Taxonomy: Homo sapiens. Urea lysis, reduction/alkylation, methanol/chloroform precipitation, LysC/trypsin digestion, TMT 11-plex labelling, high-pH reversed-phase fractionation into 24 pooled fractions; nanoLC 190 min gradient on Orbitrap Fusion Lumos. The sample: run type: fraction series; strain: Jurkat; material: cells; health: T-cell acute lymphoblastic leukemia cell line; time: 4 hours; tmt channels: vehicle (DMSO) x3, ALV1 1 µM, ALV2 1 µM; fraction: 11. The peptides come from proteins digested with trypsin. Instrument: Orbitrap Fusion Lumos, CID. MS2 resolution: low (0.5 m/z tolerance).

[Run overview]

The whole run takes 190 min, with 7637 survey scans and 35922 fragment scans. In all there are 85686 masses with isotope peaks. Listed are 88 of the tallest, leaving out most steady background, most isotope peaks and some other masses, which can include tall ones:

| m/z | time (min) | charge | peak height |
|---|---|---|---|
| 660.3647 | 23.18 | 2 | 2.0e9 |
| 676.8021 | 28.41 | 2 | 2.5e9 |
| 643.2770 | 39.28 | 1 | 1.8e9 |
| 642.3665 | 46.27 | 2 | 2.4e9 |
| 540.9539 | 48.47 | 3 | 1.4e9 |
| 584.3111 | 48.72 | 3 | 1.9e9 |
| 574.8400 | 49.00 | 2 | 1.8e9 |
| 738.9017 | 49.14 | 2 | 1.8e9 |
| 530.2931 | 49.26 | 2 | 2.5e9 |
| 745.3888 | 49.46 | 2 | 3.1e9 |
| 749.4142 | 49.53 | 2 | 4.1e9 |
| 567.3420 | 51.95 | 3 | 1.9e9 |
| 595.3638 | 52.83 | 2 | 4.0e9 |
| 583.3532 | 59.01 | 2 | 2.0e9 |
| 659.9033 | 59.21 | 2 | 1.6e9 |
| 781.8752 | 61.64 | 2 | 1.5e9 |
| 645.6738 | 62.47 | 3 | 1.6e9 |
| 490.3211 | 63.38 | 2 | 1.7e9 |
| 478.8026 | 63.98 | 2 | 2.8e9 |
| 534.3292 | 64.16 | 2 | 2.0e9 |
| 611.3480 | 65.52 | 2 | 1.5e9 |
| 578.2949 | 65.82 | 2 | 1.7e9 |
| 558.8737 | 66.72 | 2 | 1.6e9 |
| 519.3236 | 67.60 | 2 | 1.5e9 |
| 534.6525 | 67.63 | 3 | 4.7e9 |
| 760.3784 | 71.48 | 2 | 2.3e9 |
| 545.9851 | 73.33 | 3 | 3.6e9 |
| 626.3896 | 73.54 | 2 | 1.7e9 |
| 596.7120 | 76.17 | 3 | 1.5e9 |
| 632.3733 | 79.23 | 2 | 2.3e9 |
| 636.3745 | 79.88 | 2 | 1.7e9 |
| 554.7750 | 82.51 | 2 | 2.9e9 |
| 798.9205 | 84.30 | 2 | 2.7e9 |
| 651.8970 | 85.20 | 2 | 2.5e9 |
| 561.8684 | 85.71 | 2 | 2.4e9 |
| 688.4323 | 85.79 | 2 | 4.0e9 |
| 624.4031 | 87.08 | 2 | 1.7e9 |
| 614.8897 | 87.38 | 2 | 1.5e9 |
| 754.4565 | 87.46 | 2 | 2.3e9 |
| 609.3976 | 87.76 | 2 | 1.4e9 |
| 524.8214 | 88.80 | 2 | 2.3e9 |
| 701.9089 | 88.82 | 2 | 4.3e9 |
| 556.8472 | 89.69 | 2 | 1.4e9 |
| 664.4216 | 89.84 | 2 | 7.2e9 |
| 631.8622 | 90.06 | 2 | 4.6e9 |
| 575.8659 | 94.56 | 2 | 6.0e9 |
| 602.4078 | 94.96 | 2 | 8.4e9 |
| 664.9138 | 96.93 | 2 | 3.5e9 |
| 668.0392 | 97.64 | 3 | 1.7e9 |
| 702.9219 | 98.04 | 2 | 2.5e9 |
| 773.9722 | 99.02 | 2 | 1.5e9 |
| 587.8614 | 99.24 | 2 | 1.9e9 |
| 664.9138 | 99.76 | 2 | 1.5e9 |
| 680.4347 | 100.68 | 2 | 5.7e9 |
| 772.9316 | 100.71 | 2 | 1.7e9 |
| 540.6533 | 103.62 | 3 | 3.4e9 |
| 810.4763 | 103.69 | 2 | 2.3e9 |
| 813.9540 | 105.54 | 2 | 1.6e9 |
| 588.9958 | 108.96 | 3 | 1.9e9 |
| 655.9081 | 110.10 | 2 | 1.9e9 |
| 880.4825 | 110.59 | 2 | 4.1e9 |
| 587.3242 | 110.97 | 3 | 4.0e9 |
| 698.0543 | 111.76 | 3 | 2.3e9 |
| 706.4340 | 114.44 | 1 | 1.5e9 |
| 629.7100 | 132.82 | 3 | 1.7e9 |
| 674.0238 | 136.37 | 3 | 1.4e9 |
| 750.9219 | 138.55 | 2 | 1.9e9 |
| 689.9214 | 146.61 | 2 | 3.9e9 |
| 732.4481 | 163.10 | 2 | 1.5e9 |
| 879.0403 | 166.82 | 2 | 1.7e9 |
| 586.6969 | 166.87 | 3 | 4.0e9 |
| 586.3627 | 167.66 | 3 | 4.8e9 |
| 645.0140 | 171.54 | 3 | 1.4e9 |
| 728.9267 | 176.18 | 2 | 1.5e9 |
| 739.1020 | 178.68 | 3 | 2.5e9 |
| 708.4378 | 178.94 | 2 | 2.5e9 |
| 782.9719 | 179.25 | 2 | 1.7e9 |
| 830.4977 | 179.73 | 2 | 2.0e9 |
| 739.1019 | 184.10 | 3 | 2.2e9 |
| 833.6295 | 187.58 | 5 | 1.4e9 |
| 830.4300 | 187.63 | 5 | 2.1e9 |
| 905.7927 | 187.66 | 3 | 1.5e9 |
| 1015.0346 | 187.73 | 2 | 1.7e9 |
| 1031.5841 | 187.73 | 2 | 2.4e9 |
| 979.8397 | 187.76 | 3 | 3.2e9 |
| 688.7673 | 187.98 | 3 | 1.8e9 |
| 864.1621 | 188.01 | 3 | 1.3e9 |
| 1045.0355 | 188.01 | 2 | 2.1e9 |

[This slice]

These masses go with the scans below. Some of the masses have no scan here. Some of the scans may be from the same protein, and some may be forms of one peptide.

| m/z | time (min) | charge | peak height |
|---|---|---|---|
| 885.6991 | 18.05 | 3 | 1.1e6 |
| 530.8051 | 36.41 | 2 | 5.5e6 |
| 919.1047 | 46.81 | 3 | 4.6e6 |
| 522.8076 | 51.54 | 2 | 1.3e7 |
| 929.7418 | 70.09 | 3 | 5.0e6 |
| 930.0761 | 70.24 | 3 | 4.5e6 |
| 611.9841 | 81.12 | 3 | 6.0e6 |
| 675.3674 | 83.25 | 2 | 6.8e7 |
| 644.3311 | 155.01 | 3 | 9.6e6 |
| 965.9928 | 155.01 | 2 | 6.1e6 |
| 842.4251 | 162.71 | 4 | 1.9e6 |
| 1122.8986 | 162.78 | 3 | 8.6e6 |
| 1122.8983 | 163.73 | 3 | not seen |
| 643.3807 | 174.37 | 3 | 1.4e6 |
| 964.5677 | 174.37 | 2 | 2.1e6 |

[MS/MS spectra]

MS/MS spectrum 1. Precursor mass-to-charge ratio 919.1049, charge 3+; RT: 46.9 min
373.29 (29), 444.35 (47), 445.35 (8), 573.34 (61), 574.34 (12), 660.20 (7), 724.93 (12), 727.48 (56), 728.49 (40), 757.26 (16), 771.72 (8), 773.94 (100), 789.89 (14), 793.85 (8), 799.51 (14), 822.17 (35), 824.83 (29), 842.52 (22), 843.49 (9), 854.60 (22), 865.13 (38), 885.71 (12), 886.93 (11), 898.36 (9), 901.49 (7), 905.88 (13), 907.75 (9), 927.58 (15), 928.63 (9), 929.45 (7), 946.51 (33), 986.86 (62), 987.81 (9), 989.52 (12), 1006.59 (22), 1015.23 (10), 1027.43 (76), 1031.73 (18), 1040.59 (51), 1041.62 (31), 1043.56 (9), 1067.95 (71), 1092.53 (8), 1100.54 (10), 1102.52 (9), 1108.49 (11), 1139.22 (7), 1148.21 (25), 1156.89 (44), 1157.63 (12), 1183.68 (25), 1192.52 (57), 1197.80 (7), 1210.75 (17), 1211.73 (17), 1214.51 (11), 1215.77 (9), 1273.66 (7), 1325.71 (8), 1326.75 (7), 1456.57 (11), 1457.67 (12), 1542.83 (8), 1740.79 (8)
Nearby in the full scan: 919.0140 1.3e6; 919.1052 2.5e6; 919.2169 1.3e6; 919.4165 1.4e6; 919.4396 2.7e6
Assignment: (tmt)-TNGAPEQIGLDESGGGGGSDPGEAPTR
Probability correct: 99%
Protein: Cyclin-dependent kinase 16 (CDK16, Q00536)
Peak identities:
373.29  y3
444.35  y4
445.35  b2
573.34  y5
574.34  y5+i
727.48  y7
771.72  b13²⁺
799.51  b6
842.52  y8
843.49  y8+i
885.71  b17²⁺
927.58  b7
928.63  b7+i
1015.23  b20²⁺
1040.59  b8
1041.62  b8+i
1043.56  y11
1100.54  y12
1156.89  b23²⁺
1157.63  y13
1192.52  b24²⁺
1210.75  b10
1214.51  y14
1325.71  b11
1326.75  b11+i

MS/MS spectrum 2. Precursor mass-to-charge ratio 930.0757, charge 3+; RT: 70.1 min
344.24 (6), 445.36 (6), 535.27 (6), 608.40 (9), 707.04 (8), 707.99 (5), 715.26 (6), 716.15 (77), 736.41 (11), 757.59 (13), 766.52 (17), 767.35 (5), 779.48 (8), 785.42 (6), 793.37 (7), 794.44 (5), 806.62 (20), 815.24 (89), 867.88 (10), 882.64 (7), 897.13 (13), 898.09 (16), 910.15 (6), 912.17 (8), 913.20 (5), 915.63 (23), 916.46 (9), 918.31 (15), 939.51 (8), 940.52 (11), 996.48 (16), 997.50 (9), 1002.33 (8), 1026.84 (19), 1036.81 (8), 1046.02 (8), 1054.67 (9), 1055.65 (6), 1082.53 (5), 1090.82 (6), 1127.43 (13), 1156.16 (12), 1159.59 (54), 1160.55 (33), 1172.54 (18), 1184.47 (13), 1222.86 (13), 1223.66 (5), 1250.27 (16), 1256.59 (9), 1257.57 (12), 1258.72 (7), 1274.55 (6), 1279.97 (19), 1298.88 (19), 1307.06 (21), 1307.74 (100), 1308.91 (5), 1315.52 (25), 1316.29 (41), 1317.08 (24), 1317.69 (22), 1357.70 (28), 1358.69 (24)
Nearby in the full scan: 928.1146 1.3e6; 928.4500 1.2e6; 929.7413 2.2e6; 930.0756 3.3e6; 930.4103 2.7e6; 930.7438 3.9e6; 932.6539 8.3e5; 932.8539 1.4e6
Assignment: (tmt)-NTYQGFN(deam)GMDRDYGPGSYGGMDR
Probability correct: 90%
Protein: DBIRD complex subunit ZNF326 (ZNF326, Q5BKZ1)
Peak identities:
344.24  b1
445.36  b2
535.27  y5
608.40  b3
707.04  y13-H2O²⁺
716.15  y13²⁺
736.41  b4
785.42  y7
793.37  b5
806.62  b12-H2O²⁺
815.24  b12²⁺
897.13  b13²⁺
939.51  y9
940.52  b6
996.48  y10
997.50  y10+i
1002.33  b16²⁺
1026.84  y19²⁺
1046.02  b17²⁺
1127.43  b18²⁺
1156.16  b19²⁺
1159.59  y11
1160.55  y11+i
1172.54  y21²⁺
1184.47  b20²⁺
1250.27  b21²⁺
1257.57  y12-NH3
1258.72  y12-NH3+i
1274.55  y12
1298.88  b22-H2O²⁺
1307.74  b22²⁺

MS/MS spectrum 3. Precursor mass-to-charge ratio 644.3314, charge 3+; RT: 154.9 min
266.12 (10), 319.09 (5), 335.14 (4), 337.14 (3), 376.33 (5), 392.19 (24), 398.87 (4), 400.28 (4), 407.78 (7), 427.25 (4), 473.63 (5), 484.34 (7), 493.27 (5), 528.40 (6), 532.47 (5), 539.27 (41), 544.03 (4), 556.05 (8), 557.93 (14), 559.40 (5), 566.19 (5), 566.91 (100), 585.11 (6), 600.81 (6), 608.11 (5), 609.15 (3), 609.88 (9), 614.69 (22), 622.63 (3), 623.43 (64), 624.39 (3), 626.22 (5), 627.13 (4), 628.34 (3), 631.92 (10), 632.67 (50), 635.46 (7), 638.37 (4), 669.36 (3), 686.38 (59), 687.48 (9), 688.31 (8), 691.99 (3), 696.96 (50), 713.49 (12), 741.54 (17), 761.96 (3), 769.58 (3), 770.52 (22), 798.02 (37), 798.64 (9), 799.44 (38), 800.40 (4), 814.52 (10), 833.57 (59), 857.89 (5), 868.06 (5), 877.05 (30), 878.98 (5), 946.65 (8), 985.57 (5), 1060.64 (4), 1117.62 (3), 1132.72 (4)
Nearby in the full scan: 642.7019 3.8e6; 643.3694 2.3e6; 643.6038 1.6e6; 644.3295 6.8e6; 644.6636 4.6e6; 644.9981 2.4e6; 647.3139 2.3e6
Assignment: (tmt)-VAQGQTGNFLFFGC(cam)R
Probability correct: 99%
Protein: NADPH-dependent diflavin oxidoreductase 1 (NDOR1, Q9UHB4)
Peak identities:
335.14  y2
392.19  y3
400.28  b2
484.34  b8-H2O²⁺
493.27  b8²⁺
528.40  b3
539.27  y4
557.93  b9-H2O²⁺
559.40  y9²⁺
566.91  b9²⁺
609.88  y10²⁺
614.69  b10-H2O²⁺
623.43  b10²⁺
669.36  y5-NH3
686.38  y5
687.48  y5+i
696.96  b11²⁺
713.49  b5
770.52  b12²⁺
799.44  y6
800.40  y6+i
814.52  b6
878.98  b14²⁺
946.65  y7
985.57  b8
1060.64  y8
1117.62  y9
1132.72  b9

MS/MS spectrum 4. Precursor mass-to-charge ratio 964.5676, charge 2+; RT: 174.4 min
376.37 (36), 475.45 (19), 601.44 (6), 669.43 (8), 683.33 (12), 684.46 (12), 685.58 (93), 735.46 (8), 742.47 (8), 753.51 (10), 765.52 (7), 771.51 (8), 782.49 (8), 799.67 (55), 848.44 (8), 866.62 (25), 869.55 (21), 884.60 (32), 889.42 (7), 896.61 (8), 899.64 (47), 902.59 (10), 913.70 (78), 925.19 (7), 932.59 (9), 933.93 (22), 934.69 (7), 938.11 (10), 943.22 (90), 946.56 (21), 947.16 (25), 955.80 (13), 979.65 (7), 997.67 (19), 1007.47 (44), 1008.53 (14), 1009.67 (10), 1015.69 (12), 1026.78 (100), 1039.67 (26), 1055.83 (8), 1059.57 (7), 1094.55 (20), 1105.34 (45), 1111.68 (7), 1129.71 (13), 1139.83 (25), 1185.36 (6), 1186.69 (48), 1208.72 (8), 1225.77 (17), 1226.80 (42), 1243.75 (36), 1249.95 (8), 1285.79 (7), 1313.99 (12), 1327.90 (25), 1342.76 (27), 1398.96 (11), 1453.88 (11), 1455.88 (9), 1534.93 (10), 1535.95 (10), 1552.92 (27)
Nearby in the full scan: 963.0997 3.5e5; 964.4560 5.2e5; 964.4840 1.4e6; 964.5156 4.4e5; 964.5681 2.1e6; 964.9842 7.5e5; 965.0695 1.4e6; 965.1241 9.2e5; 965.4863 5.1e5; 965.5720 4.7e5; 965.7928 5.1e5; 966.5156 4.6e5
Assignment: ESVLTATSILNNPIVK(tmt)
Probability correct: 99%
Protein: DBIRD complex subunit ZNF326 (ZNF326, Q5BKZ1)
Peak identities:
376.37  y1
475.45  y2
601.44  b6
684.46  b7-H2O
685.58  y4
771.51  b8-H2O
782.49  y5-NH3
799.67  y5
884.60  b9-H2O
896.61  y6-NH3
902.59  b9
913.70  y6
955.80  p-H2O²⁺
997.67  b10-H2O
1015.69  b10
1026.78  y7
1111.68  b11-H2O
1129.71  b11
1139.83  y8
1208.72  y9-H2O
1225.77  b12-H2O
1226.80  y9
1243.75  b12
1327.90  y10
1398.96  y11
1453.88  b14
1534.93  b15-H2O
1552.92  b15

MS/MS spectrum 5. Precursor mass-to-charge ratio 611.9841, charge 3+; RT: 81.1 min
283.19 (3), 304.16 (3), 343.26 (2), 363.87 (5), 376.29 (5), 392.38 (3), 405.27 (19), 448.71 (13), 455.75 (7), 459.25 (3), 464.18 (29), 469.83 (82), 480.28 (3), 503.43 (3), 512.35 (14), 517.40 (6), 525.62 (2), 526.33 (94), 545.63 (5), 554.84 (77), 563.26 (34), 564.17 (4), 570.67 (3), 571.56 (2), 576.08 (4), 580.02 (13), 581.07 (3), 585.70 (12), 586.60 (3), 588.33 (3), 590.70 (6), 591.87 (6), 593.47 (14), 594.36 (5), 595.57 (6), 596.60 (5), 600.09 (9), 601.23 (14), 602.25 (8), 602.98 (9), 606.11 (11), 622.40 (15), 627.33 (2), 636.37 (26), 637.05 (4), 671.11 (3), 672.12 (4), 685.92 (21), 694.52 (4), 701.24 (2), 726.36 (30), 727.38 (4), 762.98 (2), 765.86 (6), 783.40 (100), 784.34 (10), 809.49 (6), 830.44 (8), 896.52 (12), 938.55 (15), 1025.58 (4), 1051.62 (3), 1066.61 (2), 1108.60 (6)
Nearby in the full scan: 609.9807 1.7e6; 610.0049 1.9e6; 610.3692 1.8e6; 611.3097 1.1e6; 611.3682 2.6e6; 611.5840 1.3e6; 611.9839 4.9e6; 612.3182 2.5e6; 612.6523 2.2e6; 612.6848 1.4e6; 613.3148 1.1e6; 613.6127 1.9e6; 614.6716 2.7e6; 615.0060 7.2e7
Assignment: (tmt)-HLITDELGYVC(cam)ER
Probability correct: 99%
Protein: SREBP regulating gene protein (SPRING1, Q9H741)
Peak identities:
304.16  y2
392.38  y6²⁺
405.27  b5²⁺
448.71  y7²⁺
464.18  y3
469.83  b6²⁺
480.28  b2
526.33  b7²⁺
554.84  b8²⁺
563.26  y4
564.17  y4+i
593.47  b3
594.36  b3+i
606.11  p-H2O³⁺
636.37  b9²⁺
685.92  b10²⁺
694.52  b4
726.36  y5
727.38  y5+i
783.40  y6
784.34  y6+i
809.49  b5
830.44  b12²⁺
896.52  y7
938.55  b6
1025.58  y8
1051.62  b7
1108.60  b8

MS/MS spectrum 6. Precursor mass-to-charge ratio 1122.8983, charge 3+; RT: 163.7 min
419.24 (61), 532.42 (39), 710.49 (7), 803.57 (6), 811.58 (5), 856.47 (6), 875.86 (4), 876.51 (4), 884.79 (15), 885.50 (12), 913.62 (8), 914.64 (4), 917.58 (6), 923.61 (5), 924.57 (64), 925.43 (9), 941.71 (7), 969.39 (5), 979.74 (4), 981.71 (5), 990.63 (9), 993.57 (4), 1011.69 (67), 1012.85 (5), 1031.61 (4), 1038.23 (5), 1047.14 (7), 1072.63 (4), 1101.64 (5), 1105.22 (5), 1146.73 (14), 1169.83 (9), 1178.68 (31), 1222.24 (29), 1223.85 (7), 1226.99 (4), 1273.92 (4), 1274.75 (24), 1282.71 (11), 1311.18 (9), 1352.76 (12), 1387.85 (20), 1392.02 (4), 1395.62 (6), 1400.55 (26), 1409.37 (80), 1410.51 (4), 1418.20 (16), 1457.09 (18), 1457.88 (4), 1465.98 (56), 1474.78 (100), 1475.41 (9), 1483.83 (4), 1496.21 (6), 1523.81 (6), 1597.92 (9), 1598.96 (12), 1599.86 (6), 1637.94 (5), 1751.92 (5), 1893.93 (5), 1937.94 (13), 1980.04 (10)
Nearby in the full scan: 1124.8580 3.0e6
Assignment: (tmt)-PGPTQTLSPN(deam)GENNNDIIQDNNGTIIPFR
Probability correct: 90%
Protein: Microtubule-associated protein RP/EB family member 2 (MAPRE2, Q15555)
Peak identities:
419.24  y3
532.42  y4
710.49  b5
803.57  y7
811.58  b6
876.51  b15²⁺
913.62  y16-H2O²⁺
917.58  y8
924.57  b7
925.43  b7+i
979.74  y17²⁺
981.71  b17-H2O²⁺
990.63  b17²⁺
993.57  b8-H2O
1011.69  b8
1012.85  b8+i
1031.61  y9
1038.23  b18-H2O²⁺
1047.14  b18²⁺
1072.63  y19²⁺
1146.73  y10
1169.83  y21-H2O²⁺
1178.68  y21²⁺
1222.24  y22²⁺
1223.85  b10
1273.92  b22-H2O²⁺
1274.75  y11
1282.71  b22²⁺
1311.18  b23²⁺
1352.76  b24-H2O²⁺
1387.85  y12
1409.37  b25-H2O²⁺
1418.20  b25²⁺
1465.98  b26-H2O²⁺
1474.78  b26²⁺
1523.81  b13
1597.92  y14-H2O
1598.96  y14-NH3
1599.86  y14-NH3+i
1637.94  b14
1751.92  b15
1980.04  b17

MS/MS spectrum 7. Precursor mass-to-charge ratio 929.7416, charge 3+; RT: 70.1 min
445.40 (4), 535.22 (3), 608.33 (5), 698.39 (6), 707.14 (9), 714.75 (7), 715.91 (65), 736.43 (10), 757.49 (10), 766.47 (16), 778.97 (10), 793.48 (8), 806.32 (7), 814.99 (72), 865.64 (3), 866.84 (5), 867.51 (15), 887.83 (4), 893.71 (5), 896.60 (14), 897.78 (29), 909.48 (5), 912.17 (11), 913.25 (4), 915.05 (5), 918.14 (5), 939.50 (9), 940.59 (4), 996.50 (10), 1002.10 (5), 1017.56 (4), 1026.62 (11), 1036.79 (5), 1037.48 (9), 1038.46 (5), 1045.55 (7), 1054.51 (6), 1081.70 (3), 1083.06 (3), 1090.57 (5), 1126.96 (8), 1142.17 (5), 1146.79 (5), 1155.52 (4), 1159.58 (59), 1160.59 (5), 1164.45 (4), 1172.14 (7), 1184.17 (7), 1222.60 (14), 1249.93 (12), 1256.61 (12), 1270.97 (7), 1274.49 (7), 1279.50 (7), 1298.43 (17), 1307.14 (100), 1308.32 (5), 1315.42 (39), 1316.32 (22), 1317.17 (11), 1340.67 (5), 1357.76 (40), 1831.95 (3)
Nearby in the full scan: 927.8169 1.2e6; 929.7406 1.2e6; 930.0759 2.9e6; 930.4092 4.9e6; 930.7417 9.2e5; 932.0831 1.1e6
Against scan 2, the neutral mass is about 1.00 Da lighter. Shared peaks include that scan's b21²⁺, y5, y9, y10, y11, y12, y13²⁺ and y21²⁺.
Assignment: (tmt)-NTYQGFNGMDRDYGPGSYGGMDR
Probability correct: 99%
Protein: DBIRD complex subunit ZNF326 (ZNF326, Q5BKZ1)
Peak identities:
445.40  b2
535.22  y5
608.33  b3
698.39  y6
707.14  y13-H2O²⁺
715.91  y13²⁺
736.43  b4
757.49  b11²⁺
793.48  b5
814.99  b12²⁺
867.51  y16²⁺
896.60  b13²⁺
939.50  y9
940.59  b6
996.50  y10
1002.10  b16²⁺
1017.56  y19-H2O²⁺
1026.62  y19²⁺ or a7
1045.55  b17²⁺
1054.51  b7
1081.70  y20-H2O²⁺
1090.57  y20²⁺
1126.96  b18²⁺
1155.52  b19²⁺
1159.58  y11
1160.59  y11+i
1172.14  y21²⁺
1184.17  b20²⁺
1222.60  y22²⁺
1249.93  b21²⁺
1256.61  y12-H2O
1274.49  y12
1298.43  b22-H2O²⁺ or b22-NH3²⁺
1307.14  b22²⁺
1340.67  b10-NH3
1357.76  b10
1831.95  b14-NH3

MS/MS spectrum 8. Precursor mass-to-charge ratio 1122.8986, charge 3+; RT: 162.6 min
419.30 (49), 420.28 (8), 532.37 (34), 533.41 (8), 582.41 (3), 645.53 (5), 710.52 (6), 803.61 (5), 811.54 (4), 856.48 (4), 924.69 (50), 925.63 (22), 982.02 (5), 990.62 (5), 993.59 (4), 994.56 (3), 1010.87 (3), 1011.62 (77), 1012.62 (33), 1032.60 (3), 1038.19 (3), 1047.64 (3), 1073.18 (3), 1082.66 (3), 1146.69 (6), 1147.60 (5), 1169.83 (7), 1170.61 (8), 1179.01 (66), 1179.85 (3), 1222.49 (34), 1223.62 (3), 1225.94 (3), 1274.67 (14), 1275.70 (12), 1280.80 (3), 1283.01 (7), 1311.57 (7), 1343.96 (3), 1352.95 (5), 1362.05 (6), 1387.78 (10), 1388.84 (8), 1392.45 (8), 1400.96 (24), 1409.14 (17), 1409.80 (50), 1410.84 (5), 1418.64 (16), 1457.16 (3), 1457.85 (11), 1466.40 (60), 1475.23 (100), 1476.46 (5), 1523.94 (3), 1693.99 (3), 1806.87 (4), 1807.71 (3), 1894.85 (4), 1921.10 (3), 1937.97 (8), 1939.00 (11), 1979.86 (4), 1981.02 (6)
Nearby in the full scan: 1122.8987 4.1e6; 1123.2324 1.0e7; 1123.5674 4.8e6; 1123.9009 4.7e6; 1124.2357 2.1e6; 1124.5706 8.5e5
Same precursor as scan 6. Shared peaks include scan 6's y3, y4, y7, y10, y11, y12, y21²⁺ and y22²⁺.
Assignment: (tmt)-PGPTQTLSPN(deam)GENNNDIIQDNNGTIIPFR
Probability correct: 90%
Protein: Microtubule-associated protein RP/EB family member 2 (MAPRE2, Q15555)
Peak identities:
419.30  y3
420.28  y3+i
532.37  y4
533.41  y4+i
582.41  b4
645.53  y5
710.52  b5
803.61  y7
811.54  b6
856.48  y15-H2O²⁺
924.69  b7
925.63  b7+i
990.62  b17²⁺
993.59  b8-H2O
1011.62  b8
1012.62  b8+i
1038.19  b18-H2O²⁺
1146.69  y10
1147.60  y10+i
1179.01  y21²⁺
1222.49  y22²⁺
1274.67  y11
1275.70  y11+i
1280.80  b11
1387.78  y12
1388.84  y12+i
1409.14  b25-H2O²⁺
1409.80  b12
1410.84  b12+i
1418.64  b25²⁺
1979.86  b17

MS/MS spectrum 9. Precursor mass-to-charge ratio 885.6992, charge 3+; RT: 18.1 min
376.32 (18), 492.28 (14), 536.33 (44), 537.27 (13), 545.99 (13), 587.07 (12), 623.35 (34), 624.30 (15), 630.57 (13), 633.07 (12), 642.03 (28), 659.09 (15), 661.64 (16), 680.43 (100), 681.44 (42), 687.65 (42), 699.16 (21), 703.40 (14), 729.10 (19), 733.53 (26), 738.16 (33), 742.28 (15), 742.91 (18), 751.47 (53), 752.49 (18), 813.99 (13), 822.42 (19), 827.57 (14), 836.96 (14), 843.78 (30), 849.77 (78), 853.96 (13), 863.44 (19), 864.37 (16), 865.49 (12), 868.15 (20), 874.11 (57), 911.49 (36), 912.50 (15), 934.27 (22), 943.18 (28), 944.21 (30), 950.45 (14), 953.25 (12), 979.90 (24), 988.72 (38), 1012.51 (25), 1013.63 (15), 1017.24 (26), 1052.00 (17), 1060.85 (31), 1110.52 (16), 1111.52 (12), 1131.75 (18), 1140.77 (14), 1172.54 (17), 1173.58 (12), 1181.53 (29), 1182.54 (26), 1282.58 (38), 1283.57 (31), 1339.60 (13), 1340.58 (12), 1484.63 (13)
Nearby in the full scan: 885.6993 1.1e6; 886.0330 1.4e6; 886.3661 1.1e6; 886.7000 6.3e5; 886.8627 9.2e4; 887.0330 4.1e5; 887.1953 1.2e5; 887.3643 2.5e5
Assignment: (tmt)-M(ox)DPNC(cam)SC(cam)ATGGSC(cam)TC(cam)AGSC(cam)K(tmt)
Probability correct: 99%
Protein: Metallothionein-1E (MT1E, P04732)
Peak identities:
376.32  y1
492.28  b2
536.33  y2
537.27  y2+i
623.35  y3
624.30  y3+i
630.57  y9²⁺
659.09  y10²⁺
680.43  y4
681.44  y4+i
687.65  y11²⁺
699.16  b11²⁺
703.40  b4
733.53  b12-H2O²⁺ or y5-H2O
738.16  y12²⁺
742.28  b12²⁺
751.47  y5
752.49  y5+i
822.42  b13²⁺
863.44  b5
911.49  y6
912.50  y6+i
950.45  b6
953.25  b15²⁺
988.72  b16²⁺
1012.51  y7
1013.63  y7+i
1017.24  b17²⁺
1060.85  b18²⁺
1110.52  b7
1111.52  b7+i
1172.54  y8
1173.58  y8+i
1181.53  b8
1182.54  b8+i
1282.58  b9
1283.57  b9+i
1339.60  b10
1340.58  b10+i

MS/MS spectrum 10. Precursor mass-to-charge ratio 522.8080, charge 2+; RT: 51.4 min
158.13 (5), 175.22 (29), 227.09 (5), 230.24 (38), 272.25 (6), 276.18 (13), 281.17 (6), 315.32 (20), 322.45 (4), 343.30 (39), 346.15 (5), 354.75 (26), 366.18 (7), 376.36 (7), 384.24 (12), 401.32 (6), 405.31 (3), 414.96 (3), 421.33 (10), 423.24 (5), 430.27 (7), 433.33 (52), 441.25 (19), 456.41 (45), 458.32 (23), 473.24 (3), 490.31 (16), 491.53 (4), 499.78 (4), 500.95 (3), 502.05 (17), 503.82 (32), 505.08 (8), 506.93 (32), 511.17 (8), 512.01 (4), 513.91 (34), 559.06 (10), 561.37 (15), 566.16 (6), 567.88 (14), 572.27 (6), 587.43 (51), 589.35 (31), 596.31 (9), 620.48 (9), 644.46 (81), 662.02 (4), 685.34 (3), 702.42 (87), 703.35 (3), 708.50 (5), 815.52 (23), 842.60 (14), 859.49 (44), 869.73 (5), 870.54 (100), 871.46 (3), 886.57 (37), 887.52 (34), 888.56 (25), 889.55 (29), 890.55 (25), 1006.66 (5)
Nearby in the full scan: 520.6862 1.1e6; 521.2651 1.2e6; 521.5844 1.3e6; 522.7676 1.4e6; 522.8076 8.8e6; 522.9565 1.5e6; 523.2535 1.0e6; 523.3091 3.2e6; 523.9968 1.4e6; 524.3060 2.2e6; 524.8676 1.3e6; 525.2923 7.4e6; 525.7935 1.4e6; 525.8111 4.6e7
Assignment: (tmt)-ILMGPER
Probability correct: 99%
Protein: ATP-dependent zinc metalloprotease YME1L1 (YME1L1, Q96TA2)
Peak identities:
158.13  y1-NH3
175.22  y1
315.32  a1
343.30  b1
384.24  y3-NH3
401.32  y3
441.25  y4-NH3
456.41  b2
458.32  y4
513.91  p-H2O²⁺
572.27  y5-NH3
587.43  b3
589.35  y5
644.46  b4
685.34  y6-NH3
702.42  y6
703.35  y6+i
842.60  a6
870.54  b6
871.46  b6+i

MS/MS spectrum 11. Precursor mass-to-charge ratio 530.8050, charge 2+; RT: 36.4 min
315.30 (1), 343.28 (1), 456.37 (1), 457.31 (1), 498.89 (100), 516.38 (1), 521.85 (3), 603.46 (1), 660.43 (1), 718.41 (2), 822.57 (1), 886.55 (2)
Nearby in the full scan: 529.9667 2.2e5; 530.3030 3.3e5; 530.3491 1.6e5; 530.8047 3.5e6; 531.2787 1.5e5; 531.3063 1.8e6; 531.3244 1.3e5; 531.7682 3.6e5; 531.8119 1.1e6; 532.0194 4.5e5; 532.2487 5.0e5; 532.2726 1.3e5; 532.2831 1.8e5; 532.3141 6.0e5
Against scan 10, the neutral mass is about 15.99 Da heavier. The peaks in common include scan 10's b1 and b2. Shifted by that mass: scan 10's b3 to 603.46, b4 to 660.43, b6 to 886.55.
Assignment: (tmt)-ILM(ox)GPER
Probability correct: 90%
Protein: ATP-dependent zinc metalloprotease YME1L1 (YME1L1, Q96TA2)
Peak identities:
315.30  a1
343.28  b1
456.37  b2
521.85  p-H2O²⁺
603.46  b3
660.43  b4
886.55  b6

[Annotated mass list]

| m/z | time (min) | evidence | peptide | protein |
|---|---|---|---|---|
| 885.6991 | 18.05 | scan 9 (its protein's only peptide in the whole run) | (tmt)-M(ox)DPNC(cam)SC(cam)ATGGSC(cam)TC(cam)AGSC(cam)K(tmt) | MT1E (rests on one peptide) |
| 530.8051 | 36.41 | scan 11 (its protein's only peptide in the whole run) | (tmt)-ILM(ox)GPER | YME1L1 (rests on one peptide) |
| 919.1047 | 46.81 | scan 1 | (tmt)-TNGAPEQIGLDESGGGGGSDPGEAPTR | CDK16 |
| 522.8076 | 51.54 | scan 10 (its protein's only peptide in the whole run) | (tmt)-ILMGPER | YME1L1 (rests on one peptide) |
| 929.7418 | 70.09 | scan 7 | (tmt)-NTYQGFNGMDRDYGPGSYGGMDR | ZNF326 |
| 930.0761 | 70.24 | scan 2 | (tmt)-NTYQGFN(deam)GMDRDYGPGSYGGMDR | ZNF326 |
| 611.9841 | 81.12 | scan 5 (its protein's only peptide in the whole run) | (tmt)-HLITDELGYVC(cam)ER | SPRING1 (rests on one peptide) |
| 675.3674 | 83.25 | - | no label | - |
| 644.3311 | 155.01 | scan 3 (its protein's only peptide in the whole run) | (tmt)-VAQGQTGNFLFFGC(cam)R | NDOR1 (rests on one peptide) |
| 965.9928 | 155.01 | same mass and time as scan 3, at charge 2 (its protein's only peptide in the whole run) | (tmt)-VAQGQTGNFLFFGC(cam)R | NDOR1 (rests on one peptide) |
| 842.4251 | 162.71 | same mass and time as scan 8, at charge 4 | (tmt)-PGPTQTLSPN(deam)GENNNDIIQDNNGTIIPFR | MAPRE2 |
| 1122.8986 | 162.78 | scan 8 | (tmt)-PGPTQTLSPN(deam)GENNNDIIQDNNGTIIPFR | MAPRE2 |
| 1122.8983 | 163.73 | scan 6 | (tmt)-PGPTQTLSPN(deam)GENNNDIIQDNNGTIIPFR | MAPRE2 |
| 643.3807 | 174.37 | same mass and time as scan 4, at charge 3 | ESVLTATSILNNPIVK(tmt) | ZNF326 |
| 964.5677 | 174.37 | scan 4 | ESVLTATSILNNPIVK(tmt) | ZNF326 |

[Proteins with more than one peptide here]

- Scans 2, 4 and 7: 2 peptides of DBIRD complex subunit ZNF326 (ZNF326, Q5BKZ1). These scans cover residues 14-36 and 444-459 of its 582 residues.